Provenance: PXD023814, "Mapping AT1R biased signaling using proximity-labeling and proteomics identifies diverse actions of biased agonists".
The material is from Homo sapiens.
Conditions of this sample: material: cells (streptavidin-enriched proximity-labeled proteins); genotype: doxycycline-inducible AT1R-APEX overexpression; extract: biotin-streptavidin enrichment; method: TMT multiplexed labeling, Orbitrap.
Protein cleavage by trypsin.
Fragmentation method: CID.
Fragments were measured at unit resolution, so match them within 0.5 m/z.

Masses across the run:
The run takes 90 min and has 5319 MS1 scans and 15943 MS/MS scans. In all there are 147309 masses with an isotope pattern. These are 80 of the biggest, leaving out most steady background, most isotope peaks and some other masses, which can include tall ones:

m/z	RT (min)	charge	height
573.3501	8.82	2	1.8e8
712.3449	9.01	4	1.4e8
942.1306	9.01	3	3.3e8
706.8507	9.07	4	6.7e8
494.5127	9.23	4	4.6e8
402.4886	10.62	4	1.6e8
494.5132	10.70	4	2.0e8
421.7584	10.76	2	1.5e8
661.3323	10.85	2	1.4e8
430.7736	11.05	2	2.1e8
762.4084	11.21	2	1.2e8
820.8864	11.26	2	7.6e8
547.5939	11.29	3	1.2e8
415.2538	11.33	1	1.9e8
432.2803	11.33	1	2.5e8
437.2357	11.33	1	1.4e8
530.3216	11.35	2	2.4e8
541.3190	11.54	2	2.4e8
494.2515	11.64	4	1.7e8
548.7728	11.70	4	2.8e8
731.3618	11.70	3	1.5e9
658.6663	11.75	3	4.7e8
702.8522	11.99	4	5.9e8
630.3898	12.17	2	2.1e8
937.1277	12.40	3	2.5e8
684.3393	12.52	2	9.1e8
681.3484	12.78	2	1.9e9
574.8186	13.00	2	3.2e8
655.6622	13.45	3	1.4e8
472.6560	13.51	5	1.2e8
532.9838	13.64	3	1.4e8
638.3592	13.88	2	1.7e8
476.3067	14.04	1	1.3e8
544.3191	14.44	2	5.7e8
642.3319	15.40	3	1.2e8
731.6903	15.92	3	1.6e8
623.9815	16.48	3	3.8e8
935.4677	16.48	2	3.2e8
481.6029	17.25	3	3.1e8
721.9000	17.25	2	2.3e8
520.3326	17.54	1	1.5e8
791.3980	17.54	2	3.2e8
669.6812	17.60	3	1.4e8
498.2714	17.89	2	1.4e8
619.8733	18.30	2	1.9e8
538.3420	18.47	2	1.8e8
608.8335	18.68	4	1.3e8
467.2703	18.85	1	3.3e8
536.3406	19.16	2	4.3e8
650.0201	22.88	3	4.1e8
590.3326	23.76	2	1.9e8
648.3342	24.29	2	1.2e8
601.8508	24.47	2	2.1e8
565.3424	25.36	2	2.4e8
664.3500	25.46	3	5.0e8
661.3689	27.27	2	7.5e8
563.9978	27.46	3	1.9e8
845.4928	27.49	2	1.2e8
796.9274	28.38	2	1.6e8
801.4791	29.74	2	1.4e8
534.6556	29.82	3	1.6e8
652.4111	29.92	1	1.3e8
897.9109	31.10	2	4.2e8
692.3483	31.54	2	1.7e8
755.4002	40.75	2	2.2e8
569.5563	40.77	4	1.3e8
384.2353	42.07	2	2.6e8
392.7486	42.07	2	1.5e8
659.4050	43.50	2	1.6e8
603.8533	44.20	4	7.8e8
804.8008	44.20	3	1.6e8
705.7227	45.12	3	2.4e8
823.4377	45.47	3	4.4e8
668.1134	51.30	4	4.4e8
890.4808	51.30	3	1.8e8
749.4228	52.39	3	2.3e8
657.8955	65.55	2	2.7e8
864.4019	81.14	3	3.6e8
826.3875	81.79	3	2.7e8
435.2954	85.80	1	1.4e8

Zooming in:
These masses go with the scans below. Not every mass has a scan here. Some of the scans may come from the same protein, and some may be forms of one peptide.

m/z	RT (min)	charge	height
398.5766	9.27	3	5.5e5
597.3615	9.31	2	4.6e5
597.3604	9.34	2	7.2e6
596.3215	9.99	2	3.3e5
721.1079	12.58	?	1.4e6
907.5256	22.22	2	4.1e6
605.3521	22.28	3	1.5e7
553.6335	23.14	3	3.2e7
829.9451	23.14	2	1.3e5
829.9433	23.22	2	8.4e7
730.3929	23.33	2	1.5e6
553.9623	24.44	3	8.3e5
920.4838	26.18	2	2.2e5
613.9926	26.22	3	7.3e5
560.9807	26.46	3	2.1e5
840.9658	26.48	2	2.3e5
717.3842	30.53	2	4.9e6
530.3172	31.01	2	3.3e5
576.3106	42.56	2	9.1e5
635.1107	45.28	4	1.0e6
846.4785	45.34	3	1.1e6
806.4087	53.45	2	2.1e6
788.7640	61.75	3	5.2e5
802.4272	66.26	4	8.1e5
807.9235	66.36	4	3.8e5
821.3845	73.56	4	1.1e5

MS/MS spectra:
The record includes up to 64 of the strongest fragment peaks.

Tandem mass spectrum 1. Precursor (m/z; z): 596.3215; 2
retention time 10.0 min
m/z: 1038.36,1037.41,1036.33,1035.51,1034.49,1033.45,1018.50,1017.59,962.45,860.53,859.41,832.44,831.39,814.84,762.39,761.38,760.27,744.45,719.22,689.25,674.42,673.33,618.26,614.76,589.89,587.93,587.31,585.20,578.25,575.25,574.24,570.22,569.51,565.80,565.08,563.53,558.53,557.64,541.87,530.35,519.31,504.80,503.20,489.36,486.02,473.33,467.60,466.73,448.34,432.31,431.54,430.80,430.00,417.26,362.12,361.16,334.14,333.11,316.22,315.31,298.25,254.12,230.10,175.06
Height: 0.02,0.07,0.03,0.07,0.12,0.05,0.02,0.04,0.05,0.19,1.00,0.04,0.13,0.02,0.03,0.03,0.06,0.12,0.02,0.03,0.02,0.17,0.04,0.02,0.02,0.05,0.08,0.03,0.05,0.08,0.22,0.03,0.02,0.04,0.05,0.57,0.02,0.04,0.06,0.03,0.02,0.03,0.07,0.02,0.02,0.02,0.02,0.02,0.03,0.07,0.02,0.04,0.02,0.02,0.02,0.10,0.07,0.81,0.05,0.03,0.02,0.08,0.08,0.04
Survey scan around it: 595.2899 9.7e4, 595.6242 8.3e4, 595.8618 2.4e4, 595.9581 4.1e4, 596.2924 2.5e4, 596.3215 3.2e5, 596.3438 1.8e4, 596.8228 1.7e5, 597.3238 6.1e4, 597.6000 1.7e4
Possible peptides: {"[TMT6plex]-MAAAVADGTR": "99%"}
From: A-kinase anchor protein 12 (AKAP12, Q02952)
Identified fragments:
175.06  y1
333.11  y3
618.26  y6
689.25  y7
760.27  y8
831.39  y9
361.16  b1
432.31  b2
503.20  b3
574.24  b4
673.33  b5
744.45  b6
859.41  b7
1017.59  b9
587.31  p-18(2+)
362.12  b1+i
575.25  b4+i
674.42  b5+i
761.38  y8+i
832.44  y9+i
860.53  b7+i
1018.50  b9+i

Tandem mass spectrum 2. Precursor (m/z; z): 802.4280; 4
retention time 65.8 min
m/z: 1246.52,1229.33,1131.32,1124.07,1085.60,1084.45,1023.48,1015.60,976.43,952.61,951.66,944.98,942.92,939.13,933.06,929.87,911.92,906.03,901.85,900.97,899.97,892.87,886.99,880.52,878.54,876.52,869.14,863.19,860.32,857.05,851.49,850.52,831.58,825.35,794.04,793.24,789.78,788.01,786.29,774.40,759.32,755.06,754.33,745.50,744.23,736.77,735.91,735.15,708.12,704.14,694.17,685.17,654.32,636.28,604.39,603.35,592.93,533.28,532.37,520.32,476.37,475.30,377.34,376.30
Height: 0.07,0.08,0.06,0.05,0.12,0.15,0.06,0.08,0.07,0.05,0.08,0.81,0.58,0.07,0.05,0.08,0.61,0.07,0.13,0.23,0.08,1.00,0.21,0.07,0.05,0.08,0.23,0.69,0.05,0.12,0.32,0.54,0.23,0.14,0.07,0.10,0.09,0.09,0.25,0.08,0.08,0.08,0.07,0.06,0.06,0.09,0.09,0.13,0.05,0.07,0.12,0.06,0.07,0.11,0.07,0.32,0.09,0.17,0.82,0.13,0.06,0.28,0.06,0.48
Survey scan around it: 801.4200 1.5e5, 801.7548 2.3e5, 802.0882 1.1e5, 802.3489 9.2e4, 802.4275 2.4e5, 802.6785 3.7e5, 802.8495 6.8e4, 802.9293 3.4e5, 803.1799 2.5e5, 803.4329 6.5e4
Possible peptides: {"[TMT6plex]-APQVTESIESSELVTTC[Carbamidomethyl]QAETLAGVK[TMT6plex]": "90%"}
From: A-kinase anchor protein 12 (AKAP12, Q02952)
Identified fragments:
376.30  y1
475.30  y2
532.37  y3
603.35  y4
704.14  y11(2+)
592.93  b9(2+)
850.52  b14(2+)
900.97  b15(2+)
951.66  b16(2+)
1131.32  b19(2+)
377.34  y1+i
476.37  y2+i
533.28  y3+i
604.39  y4+i

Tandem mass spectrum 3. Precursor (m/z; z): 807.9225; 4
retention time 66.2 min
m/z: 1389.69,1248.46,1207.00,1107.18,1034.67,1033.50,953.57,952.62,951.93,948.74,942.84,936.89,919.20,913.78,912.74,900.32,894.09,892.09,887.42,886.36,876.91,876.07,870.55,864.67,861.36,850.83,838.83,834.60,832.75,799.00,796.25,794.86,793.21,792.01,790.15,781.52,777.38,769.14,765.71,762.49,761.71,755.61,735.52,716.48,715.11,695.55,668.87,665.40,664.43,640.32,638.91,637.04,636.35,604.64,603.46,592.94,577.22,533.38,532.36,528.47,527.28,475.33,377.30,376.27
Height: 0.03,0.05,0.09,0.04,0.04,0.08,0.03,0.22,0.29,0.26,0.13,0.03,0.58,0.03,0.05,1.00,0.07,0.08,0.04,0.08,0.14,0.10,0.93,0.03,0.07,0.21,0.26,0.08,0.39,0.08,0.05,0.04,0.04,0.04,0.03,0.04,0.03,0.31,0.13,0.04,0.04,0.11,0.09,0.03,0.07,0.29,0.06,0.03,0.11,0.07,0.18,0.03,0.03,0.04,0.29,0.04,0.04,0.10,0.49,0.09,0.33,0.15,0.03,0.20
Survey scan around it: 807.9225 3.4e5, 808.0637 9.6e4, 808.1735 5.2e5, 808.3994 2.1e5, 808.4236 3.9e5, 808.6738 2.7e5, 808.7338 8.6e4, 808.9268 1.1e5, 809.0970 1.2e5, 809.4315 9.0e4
Possible peptides: {"[TMT6plex]-APQVTESIESSELVTTC[Carbamidomethyl]QAETLAGVK[TMT6plex] + a sodium ion in place of a proton (+21.982 Da) (site open)": "40%"}
From: A-kinase anchor protein 12 (AKAP12, Q02952), if the peptide is right
Identified fragments:
376.27  y1
475.33  y2
532.36  y3
603.46  y4
716.48  y5
664.43  y10(2+)
765.71  y12(2+)
850.83  b14(2+)
951.93  b16(2+)
1207.00  b20(2+)
792.01  b13-18(2+)
892.09  b15-18(2+)
377.30  y1+i
533.38  y3+i
604.64  y4+i

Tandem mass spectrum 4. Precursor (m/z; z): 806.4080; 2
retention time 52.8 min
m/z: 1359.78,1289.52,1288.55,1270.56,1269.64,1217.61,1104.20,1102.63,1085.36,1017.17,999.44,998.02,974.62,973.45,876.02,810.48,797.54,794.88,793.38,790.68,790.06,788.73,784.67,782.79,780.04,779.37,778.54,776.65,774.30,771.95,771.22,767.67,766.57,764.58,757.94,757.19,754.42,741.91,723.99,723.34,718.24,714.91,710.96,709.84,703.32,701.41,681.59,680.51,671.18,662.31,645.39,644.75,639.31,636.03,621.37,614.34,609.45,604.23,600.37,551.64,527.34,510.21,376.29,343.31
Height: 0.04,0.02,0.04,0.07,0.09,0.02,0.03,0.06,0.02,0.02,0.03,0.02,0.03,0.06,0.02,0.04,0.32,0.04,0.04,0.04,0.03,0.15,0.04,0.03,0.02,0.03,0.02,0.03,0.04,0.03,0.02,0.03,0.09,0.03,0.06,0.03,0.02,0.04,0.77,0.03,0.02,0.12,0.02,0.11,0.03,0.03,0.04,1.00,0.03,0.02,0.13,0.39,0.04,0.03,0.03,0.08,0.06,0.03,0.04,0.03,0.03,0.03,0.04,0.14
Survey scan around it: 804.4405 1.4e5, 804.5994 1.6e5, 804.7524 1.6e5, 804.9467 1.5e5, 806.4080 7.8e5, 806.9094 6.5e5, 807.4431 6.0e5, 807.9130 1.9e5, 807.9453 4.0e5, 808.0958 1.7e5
Possible peptides: {"[TMT6plex]-LPSSPVYEDAASF": "99%"}
From: Src substrate cortactin (CTTN, Q14247)
Identified fragments:
510.21  y5
639.31  y6
1269.64  y12
343.31  b1
527.34  b3
614.34  b4
810.48  b6
1102.63  b8
1217.61  b9
1359.78  b11
621.37  y6-18
797.54  p-18(2+)
1270.56  y12+i

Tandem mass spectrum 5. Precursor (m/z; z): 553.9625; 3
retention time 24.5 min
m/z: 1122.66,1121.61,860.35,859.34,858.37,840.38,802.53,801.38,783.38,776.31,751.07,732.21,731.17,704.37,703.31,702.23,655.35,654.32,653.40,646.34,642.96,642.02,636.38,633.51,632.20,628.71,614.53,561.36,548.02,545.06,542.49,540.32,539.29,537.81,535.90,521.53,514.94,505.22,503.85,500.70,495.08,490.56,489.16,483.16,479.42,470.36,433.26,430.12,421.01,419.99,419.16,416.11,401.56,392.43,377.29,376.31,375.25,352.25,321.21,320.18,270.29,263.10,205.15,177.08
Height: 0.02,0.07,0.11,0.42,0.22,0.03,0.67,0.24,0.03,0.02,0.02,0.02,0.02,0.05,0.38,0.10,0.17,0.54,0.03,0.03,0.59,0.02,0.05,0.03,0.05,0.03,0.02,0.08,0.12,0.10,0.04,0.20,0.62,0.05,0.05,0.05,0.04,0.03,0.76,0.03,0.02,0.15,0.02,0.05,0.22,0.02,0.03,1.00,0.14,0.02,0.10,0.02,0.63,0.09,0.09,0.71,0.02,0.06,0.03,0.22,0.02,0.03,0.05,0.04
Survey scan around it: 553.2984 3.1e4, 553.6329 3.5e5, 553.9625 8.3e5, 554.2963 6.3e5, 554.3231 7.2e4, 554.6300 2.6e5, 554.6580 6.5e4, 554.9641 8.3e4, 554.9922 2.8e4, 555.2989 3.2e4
Possible peptides: {"[TMT6plex]-Q[Deamidated]DSAAVGFDYK[TMT6plex]": "90%"}
From: Src substrate cortactin (CTTN, Q14247)
Identified fragments:
376.31  y1
539.29  y2
270.29  y2(2+)
654.32  y3
801.38  y4
858.37  y5
479.42  y6(2+)
514.94  y7(2+)
632.20  b4
703.31  b5
352.25  b5(2+)
401.56  b6(2+)
859.34  b7
503.85  b8(2+)
1121.61  b9
642.96  b10(2+)
636.38  y3-18
783.38  y4-18
840.38  y5-18
470.36  y6-18(2+)
430.12  b7(2+) or y5(2+)
561.36  b9(2+) or b3
548.02  p-18(3+)
377.29  y1+i
540.32  y2+i
655.35  y3+i
704.37  b5+i
860.35  b7+i
1122.66  b9+i

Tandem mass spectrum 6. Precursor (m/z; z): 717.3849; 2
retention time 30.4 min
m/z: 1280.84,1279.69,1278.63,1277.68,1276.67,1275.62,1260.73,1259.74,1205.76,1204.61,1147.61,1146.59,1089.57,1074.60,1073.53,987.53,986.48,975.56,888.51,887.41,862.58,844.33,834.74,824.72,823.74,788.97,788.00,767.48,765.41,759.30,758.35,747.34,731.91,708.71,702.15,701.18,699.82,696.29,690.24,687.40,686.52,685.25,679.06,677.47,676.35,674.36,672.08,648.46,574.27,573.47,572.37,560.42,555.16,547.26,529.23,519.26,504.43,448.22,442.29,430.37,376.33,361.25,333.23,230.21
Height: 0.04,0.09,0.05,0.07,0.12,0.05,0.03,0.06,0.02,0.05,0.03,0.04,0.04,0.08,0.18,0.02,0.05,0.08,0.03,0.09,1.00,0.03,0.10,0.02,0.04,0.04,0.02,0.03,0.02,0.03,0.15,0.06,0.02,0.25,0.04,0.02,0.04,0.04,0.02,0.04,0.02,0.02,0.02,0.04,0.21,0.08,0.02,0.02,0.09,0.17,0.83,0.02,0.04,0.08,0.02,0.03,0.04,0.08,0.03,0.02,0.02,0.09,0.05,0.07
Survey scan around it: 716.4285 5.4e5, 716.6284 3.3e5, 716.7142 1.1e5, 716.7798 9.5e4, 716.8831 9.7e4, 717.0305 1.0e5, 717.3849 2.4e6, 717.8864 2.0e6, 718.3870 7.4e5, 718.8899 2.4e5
Possible peptides: {"[TMT6plex]-MSVEADINGLR": "99%"}
From: Keratin, type I cytoskeletal 19 (KRT19, P08727) (or a close relative)
Identified fragments:
572.37  y5
687.40  y6
758.35  y7
887.41  y8
986.48  y9
1073.53  y10
361.25  b1
448.22  b2
547.26  b3
676.35  b4
747.34  b5
862.58  b6
975.56  b7
1089.57  b8
1146.59  b9
1259.74  b10
442.29  y4-17
529.23  b3-18
844.33  b6-18
333.23  a1
519.26  a3
573.47  y5+i
677.47  b4+i
759.30  y7+i
888.51  y8+i
987.53  y9+i
1074.60  y10+i
1147.61  b9+i
1260.73  b10+i

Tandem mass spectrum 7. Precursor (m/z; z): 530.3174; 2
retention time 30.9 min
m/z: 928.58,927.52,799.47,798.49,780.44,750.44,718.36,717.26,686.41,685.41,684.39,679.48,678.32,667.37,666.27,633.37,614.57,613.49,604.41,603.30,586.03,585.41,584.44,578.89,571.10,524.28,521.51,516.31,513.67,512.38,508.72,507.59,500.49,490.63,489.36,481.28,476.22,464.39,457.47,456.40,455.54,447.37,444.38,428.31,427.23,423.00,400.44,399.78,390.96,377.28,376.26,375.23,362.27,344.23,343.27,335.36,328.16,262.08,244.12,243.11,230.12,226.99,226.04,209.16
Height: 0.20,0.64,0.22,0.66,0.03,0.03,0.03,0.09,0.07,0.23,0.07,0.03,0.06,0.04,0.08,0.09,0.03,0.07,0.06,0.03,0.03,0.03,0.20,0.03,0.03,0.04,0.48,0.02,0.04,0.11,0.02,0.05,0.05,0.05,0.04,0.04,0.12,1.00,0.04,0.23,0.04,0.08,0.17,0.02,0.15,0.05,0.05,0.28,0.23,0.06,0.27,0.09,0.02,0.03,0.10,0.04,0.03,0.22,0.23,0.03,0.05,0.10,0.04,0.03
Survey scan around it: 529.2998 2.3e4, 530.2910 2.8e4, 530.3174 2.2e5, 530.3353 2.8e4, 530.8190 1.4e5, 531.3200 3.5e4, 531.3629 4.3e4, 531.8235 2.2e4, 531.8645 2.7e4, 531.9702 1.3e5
Possible peptides: {"[TMT6plex]-ILGATIEN": "98%"}
From: Keratin, type I cytoskeletal 19 (KRT19, P08727) (or a close relative)
Identified fragments:
262.08  y2
375.23  y3
476.22  y4
604.41  y6
717.26  y7
343.27  b1
456.40  b2
584.44  b4
685.41  b5
798.49  b6
927.52  b7
244.12  y2-18
780.44  b6-18
521.51  p-18(2+)
457.47  b2+i
585.41  b4+i
686.41  b5+i
718.36  y7+i
799.47  b6+i
928.58  b7+i

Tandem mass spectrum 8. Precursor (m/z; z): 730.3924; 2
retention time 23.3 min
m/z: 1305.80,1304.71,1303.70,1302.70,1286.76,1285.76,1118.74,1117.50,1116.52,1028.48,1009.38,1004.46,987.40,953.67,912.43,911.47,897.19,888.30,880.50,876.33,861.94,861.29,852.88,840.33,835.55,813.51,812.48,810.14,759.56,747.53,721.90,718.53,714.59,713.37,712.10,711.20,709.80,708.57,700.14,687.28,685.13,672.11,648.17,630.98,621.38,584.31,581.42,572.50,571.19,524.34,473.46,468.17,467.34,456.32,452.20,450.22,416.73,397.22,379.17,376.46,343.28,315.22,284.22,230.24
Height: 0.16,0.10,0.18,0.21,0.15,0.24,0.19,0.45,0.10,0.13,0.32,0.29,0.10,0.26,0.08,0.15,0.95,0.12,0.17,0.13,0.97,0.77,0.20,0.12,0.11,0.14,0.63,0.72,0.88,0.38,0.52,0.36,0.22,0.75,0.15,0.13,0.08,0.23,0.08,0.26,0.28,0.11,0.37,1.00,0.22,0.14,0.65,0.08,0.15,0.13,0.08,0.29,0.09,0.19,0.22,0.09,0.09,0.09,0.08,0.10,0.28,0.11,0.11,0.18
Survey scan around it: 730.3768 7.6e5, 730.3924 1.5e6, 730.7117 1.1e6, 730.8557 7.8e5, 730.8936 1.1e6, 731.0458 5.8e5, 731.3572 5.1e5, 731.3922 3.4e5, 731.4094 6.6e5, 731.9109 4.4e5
Possible peptides: {"[TMT6plex]-ILQEVPC[Carbamidomethyl]TDR": "99%"}
From: tRNA (34-2'-O)-methyltransferase regulator WDR6 (WDR6, Q9NNW5)
Identified fragments:
648.17  y5
747.53  y6
876.33  y7
1004.46  y8
1117.50  y9
343.28  b1
456.32  b2
584.31  b3
713.37  b4
812.48  b5
1285.76  b9
987.40  y8-17
315.22  a1
813.51  b5+i
1286.76  b9+i

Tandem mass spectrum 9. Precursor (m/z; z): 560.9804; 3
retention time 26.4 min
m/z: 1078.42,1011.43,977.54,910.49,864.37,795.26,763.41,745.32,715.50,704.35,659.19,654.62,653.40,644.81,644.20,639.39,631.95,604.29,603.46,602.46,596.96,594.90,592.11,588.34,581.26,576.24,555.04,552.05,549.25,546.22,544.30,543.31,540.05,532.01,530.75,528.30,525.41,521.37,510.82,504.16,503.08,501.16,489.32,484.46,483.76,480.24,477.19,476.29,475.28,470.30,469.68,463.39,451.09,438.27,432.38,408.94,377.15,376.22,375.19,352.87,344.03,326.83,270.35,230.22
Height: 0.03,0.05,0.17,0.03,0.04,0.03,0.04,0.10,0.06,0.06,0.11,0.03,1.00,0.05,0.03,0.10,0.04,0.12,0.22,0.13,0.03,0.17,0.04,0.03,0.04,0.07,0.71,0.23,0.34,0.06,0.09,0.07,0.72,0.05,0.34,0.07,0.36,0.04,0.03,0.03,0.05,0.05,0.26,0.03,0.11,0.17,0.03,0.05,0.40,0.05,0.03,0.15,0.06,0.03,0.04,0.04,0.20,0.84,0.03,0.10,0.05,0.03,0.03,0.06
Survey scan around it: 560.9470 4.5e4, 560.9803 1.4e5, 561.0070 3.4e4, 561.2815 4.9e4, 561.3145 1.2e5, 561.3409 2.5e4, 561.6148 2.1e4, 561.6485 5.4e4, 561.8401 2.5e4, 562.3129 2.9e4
Possible peptides: {"[TMT6plex]-AMDTDTLTQVK[TMT6plex]": "99%"}
From: Plexin-D1 (PLXND1, Q9Y4D7)
Identified fragments:
376.22  y1
475.28  y2
603.46  y3
704.35  y4
352.87  y4(2+)
432.38  b2
763.41  b5
864.37  b6
977.54  b7
489.32  b7(2+)
1078.42  b8
540.05  b8(2+)
653.40  b10(2+)
745.32  b5-18
480.24  b7-18(2+)
530.75  b8-18(2+)
594.90  b9-18(2+)
555.04  p-18(3+)
377.15  y1+i
476.29  y2+i

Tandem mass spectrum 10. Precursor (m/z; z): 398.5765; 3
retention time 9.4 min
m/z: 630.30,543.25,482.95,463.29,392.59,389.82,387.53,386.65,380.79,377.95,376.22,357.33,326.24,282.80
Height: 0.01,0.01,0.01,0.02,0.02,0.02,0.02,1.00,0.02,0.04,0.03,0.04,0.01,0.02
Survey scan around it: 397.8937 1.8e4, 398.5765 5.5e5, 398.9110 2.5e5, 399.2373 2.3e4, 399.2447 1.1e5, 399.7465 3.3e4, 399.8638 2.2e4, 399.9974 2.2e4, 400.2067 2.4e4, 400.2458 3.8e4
Possible peptides: {"[TMT6plex]-EAISTSK[TMT6plex]": "90%"}
From: Synaptosomal-associated protein 29 (SNAP29, O95721)
Identified fragments:
376.22  y1
463.29  y2
282.80  y3(2+)
630.30  b4
357.33  b5-18(2+)

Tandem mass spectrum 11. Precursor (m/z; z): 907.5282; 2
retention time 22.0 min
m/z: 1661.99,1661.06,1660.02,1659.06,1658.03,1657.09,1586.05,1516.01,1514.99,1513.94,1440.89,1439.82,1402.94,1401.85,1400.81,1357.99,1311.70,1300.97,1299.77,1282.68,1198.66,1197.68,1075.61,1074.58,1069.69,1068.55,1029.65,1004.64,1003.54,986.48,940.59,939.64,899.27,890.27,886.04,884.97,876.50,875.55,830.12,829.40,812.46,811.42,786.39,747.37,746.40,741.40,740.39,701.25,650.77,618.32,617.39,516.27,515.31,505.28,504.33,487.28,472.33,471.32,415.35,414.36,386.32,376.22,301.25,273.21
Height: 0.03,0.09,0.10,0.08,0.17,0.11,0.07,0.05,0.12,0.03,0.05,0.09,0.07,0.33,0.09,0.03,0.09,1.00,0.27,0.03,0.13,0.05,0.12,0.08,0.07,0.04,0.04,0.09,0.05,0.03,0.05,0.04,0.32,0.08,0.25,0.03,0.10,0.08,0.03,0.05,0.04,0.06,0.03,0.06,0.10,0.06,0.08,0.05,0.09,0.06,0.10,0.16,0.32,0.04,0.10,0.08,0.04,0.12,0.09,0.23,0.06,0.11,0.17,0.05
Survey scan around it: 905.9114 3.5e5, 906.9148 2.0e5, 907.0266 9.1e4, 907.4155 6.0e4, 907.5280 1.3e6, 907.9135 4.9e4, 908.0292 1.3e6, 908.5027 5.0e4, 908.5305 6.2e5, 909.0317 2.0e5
Possible peptides: {"[TMT6plex]-AITPQAQEELQK[TMT6plex]": "99%"}
From: A-kinase anchor protein 12 (AKAP12, Q02952)
Identified fragments:
376.22  y1
504.33  y2
617.39  y3
746.40  y4
875.55  y5
1003.54  y6
1074.58  y7
1299.77  y9
650.77  y9(2+)
1400.81  y10
1513.94  y11
301.25  b1
414.36  b2
515.31  b3
740.39  b5
811.42  b6
939.64  b7
1068.55  b8
1197.68  b9
986.48  y6-17
273.21  a1
386.32  a2
487.28  a3 or y2-17
505.28  y2+i

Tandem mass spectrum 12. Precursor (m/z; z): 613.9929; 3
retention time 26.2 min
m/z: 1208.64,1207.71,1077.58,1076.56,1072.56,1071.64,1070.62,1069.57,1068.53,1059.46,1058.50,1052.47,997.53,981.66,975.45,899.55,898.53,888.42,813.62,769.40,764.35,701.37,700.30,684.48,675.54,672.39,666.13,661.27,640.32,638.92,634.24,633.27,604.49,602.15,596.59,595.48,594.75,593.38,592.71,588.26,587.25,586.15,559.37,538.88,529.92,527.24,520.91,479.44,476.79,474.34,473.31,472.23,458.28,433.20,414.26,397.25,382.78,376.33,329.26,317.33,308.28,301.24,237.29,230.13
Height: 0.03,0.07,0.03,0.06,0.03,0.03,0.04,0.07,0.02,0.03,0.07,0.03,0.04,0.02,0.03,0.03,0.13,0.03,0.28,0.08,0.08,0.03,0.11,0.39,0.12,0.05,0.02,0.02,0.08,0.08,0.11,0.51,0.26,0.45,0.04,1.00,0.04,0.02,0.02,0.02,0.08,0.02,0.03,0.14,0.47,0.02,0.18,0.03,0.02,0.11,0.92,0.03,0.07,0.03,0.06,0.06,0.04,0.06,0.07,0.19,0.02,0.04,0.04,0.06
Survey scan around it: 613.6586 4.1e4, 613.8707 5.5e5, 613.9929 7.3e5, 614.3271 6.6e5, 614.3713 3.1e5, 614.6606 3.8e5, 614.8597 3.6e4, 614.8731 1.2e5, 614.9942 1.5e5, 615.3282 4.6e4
Possible peptides: {"[TMT6plex]-TVEITDSTMC[Carbamidomethyl]PK[TMT6plex]": "99%"}
From: FERM and PDZ domain-containing protein 4 (FRMPD4, Q14CM0)
Identified fragments:
376.33  y1
473.31  y2
633.27  y3
317.33  y3(2+)
764.35  y4
382.78  y4(2+)
433.20  y5(2+)
476.79  y6(2+)
559.37  b3
672.39  b4
888.42  b6
975.45  b7
1076.56  b8
538.88  b8(2+)
1207.71  b9
604.49  b9(2+)
684.48  b10(2+)
1058.50  b8-18
529.92  b8-18(2+)
595.48  b9-18(2+)
675.54  b10-18(2+)
474.34  y2+i
634.24  y3+i
1059.46  b8-18+i
1077.58  b8+i
1208.64  b9+i

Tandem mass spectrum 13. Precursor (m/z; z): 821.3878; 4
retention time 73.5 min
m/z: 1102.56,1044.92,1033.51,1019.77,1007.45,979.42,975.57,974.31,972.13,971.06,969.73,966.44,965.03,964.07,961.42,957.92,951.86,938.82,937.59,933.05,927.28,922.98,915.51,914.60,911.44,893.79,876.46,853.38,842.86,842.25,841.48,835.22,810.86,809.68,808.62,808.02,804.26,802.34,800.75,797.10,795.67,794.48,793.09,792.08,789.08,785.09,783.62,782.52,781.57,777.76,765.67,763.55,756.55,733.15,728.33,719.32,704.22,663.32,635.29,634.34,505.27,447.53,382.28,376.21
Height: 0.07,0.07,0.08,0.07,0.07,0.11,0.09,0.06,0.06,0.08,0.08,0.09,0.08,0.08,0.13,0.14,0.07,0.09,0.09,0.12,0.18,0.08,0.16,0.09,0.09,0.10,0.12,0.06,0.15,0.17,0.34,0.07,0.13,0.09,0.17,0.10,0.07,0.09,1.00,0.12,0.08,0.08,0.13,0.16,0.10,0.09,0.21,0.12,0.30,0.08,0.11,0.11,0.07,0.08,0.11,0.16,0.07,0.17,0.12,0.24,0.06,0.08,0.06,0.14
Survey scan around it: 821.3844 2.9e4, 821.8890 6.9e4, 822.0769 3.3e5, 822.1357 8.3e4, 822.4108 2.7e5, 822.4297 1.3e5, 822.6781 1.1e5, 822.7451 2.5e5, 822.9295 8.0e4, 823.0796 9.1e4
Possible peptides: {"[TMT6plex]-TTPQYMENMEQVFEQC[Carbamidomethyl]QQFEEK[TMT6plex]": "90%"}
From: Protein kinase C and casein kinase substrate in neurons protein 1 (PACSIN1, Q9BY11)
Identified fragments:
376.21  y1
505.27  y2
634.34  y3
781.57  y4
1044.92  y14(2+)
792.08  b11(2+)
841.48  b12(2+)
802.34  b5-18
663.32  y8(2+) or b9(2+)
979.42  y13(2+) or b14(2+)
635.29  y3+i
782.52  y4+i

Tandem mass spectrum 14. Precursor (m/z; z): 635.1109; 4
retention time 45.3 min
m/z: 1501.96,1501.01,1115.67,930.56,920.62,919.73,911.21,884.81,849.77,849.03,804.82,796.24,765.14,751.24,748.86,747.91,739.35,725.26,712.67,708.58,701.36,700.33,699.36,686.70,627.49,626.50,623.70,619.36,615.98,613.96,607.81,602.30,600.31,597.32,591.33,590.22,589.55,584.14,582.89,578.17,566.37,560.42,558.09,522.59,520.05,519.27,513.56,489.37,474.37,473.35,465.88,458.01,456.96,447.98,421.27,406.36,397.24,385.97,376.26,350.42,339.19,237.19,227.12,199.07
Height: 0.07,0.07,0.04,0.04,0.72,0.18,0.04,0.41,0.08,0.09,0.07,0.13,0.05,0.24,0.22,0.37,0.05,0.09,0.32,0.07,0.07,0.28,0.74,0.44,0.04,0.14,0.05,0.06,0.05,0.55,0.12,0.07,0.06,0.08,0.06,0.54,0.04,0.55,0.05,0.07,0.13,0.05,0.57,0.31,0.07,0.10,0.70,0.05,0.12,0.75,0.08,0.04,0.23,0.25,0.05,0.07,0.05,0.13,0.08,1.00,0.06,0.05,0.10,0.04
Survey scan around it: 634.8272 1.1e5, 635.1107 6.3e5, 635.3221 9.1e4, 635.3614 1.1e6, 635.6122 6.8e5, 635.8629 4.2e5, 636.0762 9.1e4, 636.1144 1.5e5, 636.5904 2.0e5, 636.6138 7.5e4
Possible peptides: {"[TMT6plex]-AIAAATTTLAQEEPVAAPEPK[TMT6plex]": "99%"}
From: Serine/arginine repetitive matrix protein 1 (SRRM1, Q8IYB3)
Identified fragments:
376.26  y1
473.35  y2
237.19  y2(2+)
602.30  y3
699.36  y4
350.42  y4(2+)
385.97  y5(2+)
421.27  y6(2+)
519.27  y8(2+)
584.14  y9(2+)
712.67  y11(2+)
747.91  y12(2+)
804.82  y13(2+)
930.56  b8
522.59  b9(2+)
558.09  b10(2+)
686.70  b12(2+)
1501.01  b13
751.24  b13(2+)
849.03  b15(2+)
884.81  b16(2+)
919.73  b17(2+)
796.24  y13-17(2+)
911.21  b17-18(2+)
474.37  y2+i
700.33  y4+i
1501.96  b13+i

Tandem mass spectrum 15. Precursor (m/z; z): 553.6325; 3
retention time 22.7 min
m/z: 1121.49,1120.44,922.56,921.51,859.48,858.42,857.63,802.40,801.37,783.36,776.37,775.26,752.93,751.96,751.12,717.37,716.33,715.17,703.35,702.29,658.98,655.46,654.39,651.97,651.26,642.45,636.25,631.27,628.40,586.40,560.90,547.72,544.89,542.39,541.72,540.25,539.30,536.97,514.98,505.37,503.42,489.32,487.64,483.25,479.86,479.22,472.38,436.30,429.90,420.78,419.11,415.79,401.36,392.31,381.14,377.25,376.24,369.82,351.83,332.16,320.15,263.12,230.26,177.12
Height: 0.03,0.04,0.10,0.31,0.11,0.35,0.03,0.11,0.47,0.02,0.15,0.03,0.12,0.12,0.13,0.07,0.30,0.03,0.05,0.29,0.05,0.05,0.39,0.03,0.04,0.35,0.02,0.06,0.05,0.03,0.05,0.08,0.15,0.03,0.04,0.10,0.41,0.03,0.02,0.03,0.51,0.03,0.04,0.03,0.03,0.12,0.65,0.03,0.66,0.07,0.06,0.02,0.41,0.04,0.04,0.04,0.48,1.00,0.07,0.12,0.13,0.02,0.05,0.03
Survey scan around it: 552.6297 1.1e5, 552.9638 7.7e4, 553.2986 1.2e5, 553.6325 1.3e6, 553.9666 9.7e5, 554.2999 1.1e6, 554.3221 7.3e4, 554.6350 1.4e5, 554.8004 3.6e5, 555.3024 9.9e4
Relative to scan 5, this peptide measures about 0.99 Da lighter. Shared peaks include that scan's b5(2+), b6(2+), b8(2+), y1, y2, y3, y6(2+) and y7(2+).
Possible peptides: {"[TMT6plex]-QDSAAVGFDYK[TMT6plex]": "99%"}
From: Src substrate cortactin (CTTN, Q14247)
Identified fragments:
376.24  y1
539.30  y2
654.39  y3
479.22  y6(2+)
514.98  y7(2+)
651.26  y10(2+)
631.27  b4
702.29  b5
351.83  b5(2+)
401.36  b6(2+)
503.42  b8(2+)
1120.44  b9
560.90  b9(2+)
642.45  b10(2+)
636.25  y3-18
429.90  y5(2+) or b7(2+)
801.37  y4 or b6
858.42  y5 or b7
377.25  y1+i
540.25  y2+i
655.46  y3+i
703.35  b5+i
1121.49  b9+i

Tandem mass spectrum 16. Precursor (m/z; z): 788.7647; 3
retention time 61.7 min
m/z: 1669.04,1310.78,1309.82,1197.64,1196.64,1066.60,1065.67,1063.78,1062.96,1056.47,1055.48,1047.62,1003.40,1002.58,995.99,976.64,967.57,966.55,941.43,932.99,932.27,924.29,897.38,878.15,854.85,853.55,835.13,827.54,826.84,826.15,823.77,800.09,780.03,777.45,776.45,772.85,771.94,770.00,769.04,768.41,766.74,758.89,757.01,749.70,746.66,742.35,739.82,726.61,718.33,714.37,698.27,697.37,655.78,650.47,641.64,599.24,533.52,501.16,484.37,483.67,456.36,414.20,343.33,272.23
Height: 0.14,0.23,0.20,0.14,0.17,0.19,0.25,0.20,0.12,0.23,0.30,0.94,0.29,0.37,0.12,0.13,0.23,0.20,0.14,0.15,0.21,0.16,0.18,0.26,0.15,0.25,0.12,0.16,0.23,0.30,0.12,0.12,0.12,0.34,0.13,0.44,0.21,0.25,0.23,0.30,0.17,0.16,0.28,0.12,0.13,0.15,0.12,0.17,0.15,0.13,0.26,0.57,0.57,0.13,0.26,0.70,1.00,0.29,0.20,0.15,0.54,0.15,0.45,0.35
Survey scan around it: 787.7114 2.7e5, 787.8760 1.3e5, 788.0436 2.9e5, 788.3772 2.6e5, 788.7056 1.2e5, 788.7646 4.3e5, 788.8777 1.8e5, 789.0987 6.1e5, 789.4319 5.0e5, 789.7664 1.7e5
Possible peptides: {"[TMT6plex]-LIPGDQIVMINDEPVSAAPR": "99%"}
From: FERM and PDZ domain-containing protein 4 (FRMPD4, Q14CM0)
Identified fragments:
272.23  y2
414.20  y4
501.16  y5
697.37  y7
941.43  y9
1055.48  y10
650.47  y12(2+)
878.15  y16(2+)
456.36  b2
853.55  b6
966.55  b7
1065.67  b8
533.52  b8(2+)
1196.64  b9
1309.82  b10
655.78  b10(2+)
770.00  b12(2+)
932.99  b15(2+)
343.33  b1 or y3
1002.58  b17-18(2+) or y19-18(2+)
698.27  y7+i
1056.47  y10+i
1066.60  b8+i
1197.64  b9+i

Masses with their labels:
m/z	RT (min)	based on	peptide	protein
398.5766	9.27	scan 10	[TMT6plex]-EAISTSK[TMT6plex]	SNAP29
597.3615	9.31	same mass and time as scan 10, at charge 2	[TMT6plex]-EAISTSK[TMT6plex]	SNAP29
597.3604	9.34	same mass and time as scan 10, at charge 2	[TMT6plex]-EAISTSK[TMT6plex]	SNAP29
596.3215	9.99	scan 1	[TMT6plex]-MAAAVADGTR	AKAP12
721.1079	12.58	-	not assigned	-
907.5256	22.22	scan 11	[TMT6plex]-AITPQAQEELQK[TMT6plex]	AKAP12
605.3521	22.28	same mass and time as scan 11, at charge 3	[TMT6plex]-AITPQAQEELQK[TMT6plex]	AKAP12
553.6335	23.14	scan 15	[TMT6plex]-QDSAAVGFDYK[TMT6plex]	CTTN
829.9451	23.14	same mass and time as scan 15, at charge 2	[TMT6plex]-QDSAAVGFDYK[TMT6plex]	CTTN
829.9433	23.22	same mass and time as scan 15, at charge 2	[TMT6plex]-QDSAAVGFDYK[TMT6plex]	CTTN
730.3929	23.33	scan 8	[TMT6plex]-ILQEVPC[Carbamidomethyl]TDR	WDR6
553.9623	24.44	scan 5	[TMT6plex]-Q[Deamidated]DSAAVGFDYK[TMT6plex]	CTTN
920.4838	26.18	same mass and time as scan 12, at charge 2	[TMT6plex]-TVEITDSTMC[Carbamidomethyl]PK[TMT6plex]	FRMPD4
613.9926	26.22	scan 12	[TMT6plex]-TVEITDSTMC[Carbamidomethyl]PK[TMT6plex]	FRMPD4
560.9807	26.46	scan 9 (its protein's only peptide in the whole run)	[TMT6plex]-AMDTDTLTQVK[TMT6plex]	PLXND1 (rests on one peptide)
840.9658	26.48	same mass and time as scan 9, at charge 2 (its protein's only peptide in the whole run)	[TMT6plex]-AMDTDTLTQVK[TMT6plex]	PLXND1 (rests on one peptide)
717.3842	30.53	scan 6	[TMT6plex]-MSVEADINGLR	KRT19 (or a close relative)
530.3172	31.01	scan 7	[TMT6plex]-ILGATIEN	KRT19 (or a close relative)
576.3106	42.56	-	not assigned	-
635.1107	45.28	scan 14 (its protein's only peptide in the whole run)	[TMT6plex]-AIAAATTTLAQEEPVAAPEPK[TMT6plex]	SRRM1 (rests on one peptide)
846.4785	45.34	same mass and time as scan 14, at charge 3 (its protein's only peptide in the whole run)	[TMT6plex]-AIAAATTTLAQEEPVAAPEPK[TMT6plex]	SRRM1 (rests on one peptide)
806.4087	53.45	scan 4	[TMT6plex]-LPSSPVYEDAASF	CTTN
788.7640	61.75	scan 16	[TMT6plex]-LIPGDQIVMINDEPVSAAPR	FRMPD4
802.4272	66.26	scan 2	[TMT6plex]-APQVTESIESSELVTTC[Carbamidomethyl]QAETLAGVK[TMT6plex]	AKAP12
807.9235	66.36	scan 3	[TMT6plex]-APQVTESIESSELVTTC[Carbamidomethyl]QAETLAGVK[TMT6plex] with a sodium ion in place of a proton (+21.982 Da) (unlocalised) (only a guess)	AKAP12, if the peptide is right
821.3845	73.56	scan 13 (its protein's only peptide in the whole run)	[TMT6plex]-TTPQYMENMEQVFEQC[Carbamidomethyl]QQFEEK[TMT6plex]	PACSIN1 (rests on one peptide)

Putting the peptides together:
- Scans 1, 2 and 11: 3 peptides of A-kinase anchor protein 12 (AKAP12, Q02952). These scans cover residues 892-901, 1123-1148 and 1758-1769 of its 1782 residues. Scan 3 may belong here too.
- Scans 4, 5 and 15: 2 peptides of Src substrate cortactin (CTTN, Q14247). These scans cover residues 280-290 and 415-427 of its 550 residues.
- Scans 6 and 7: 2 peptides of Keratin, type I cytoskeletal 19 (KRT19, P08727). These scans cover residues 141-148 and 177-187 of its 400 residues. Each could also come from a close relative.
- Scans 12 and 16: 2 peptides of FERM and PDZ domain-containing protein 4 (FRMPD4, Q14CM0). These scans cover residues 114-133 and 579-590 of its 1322 residues.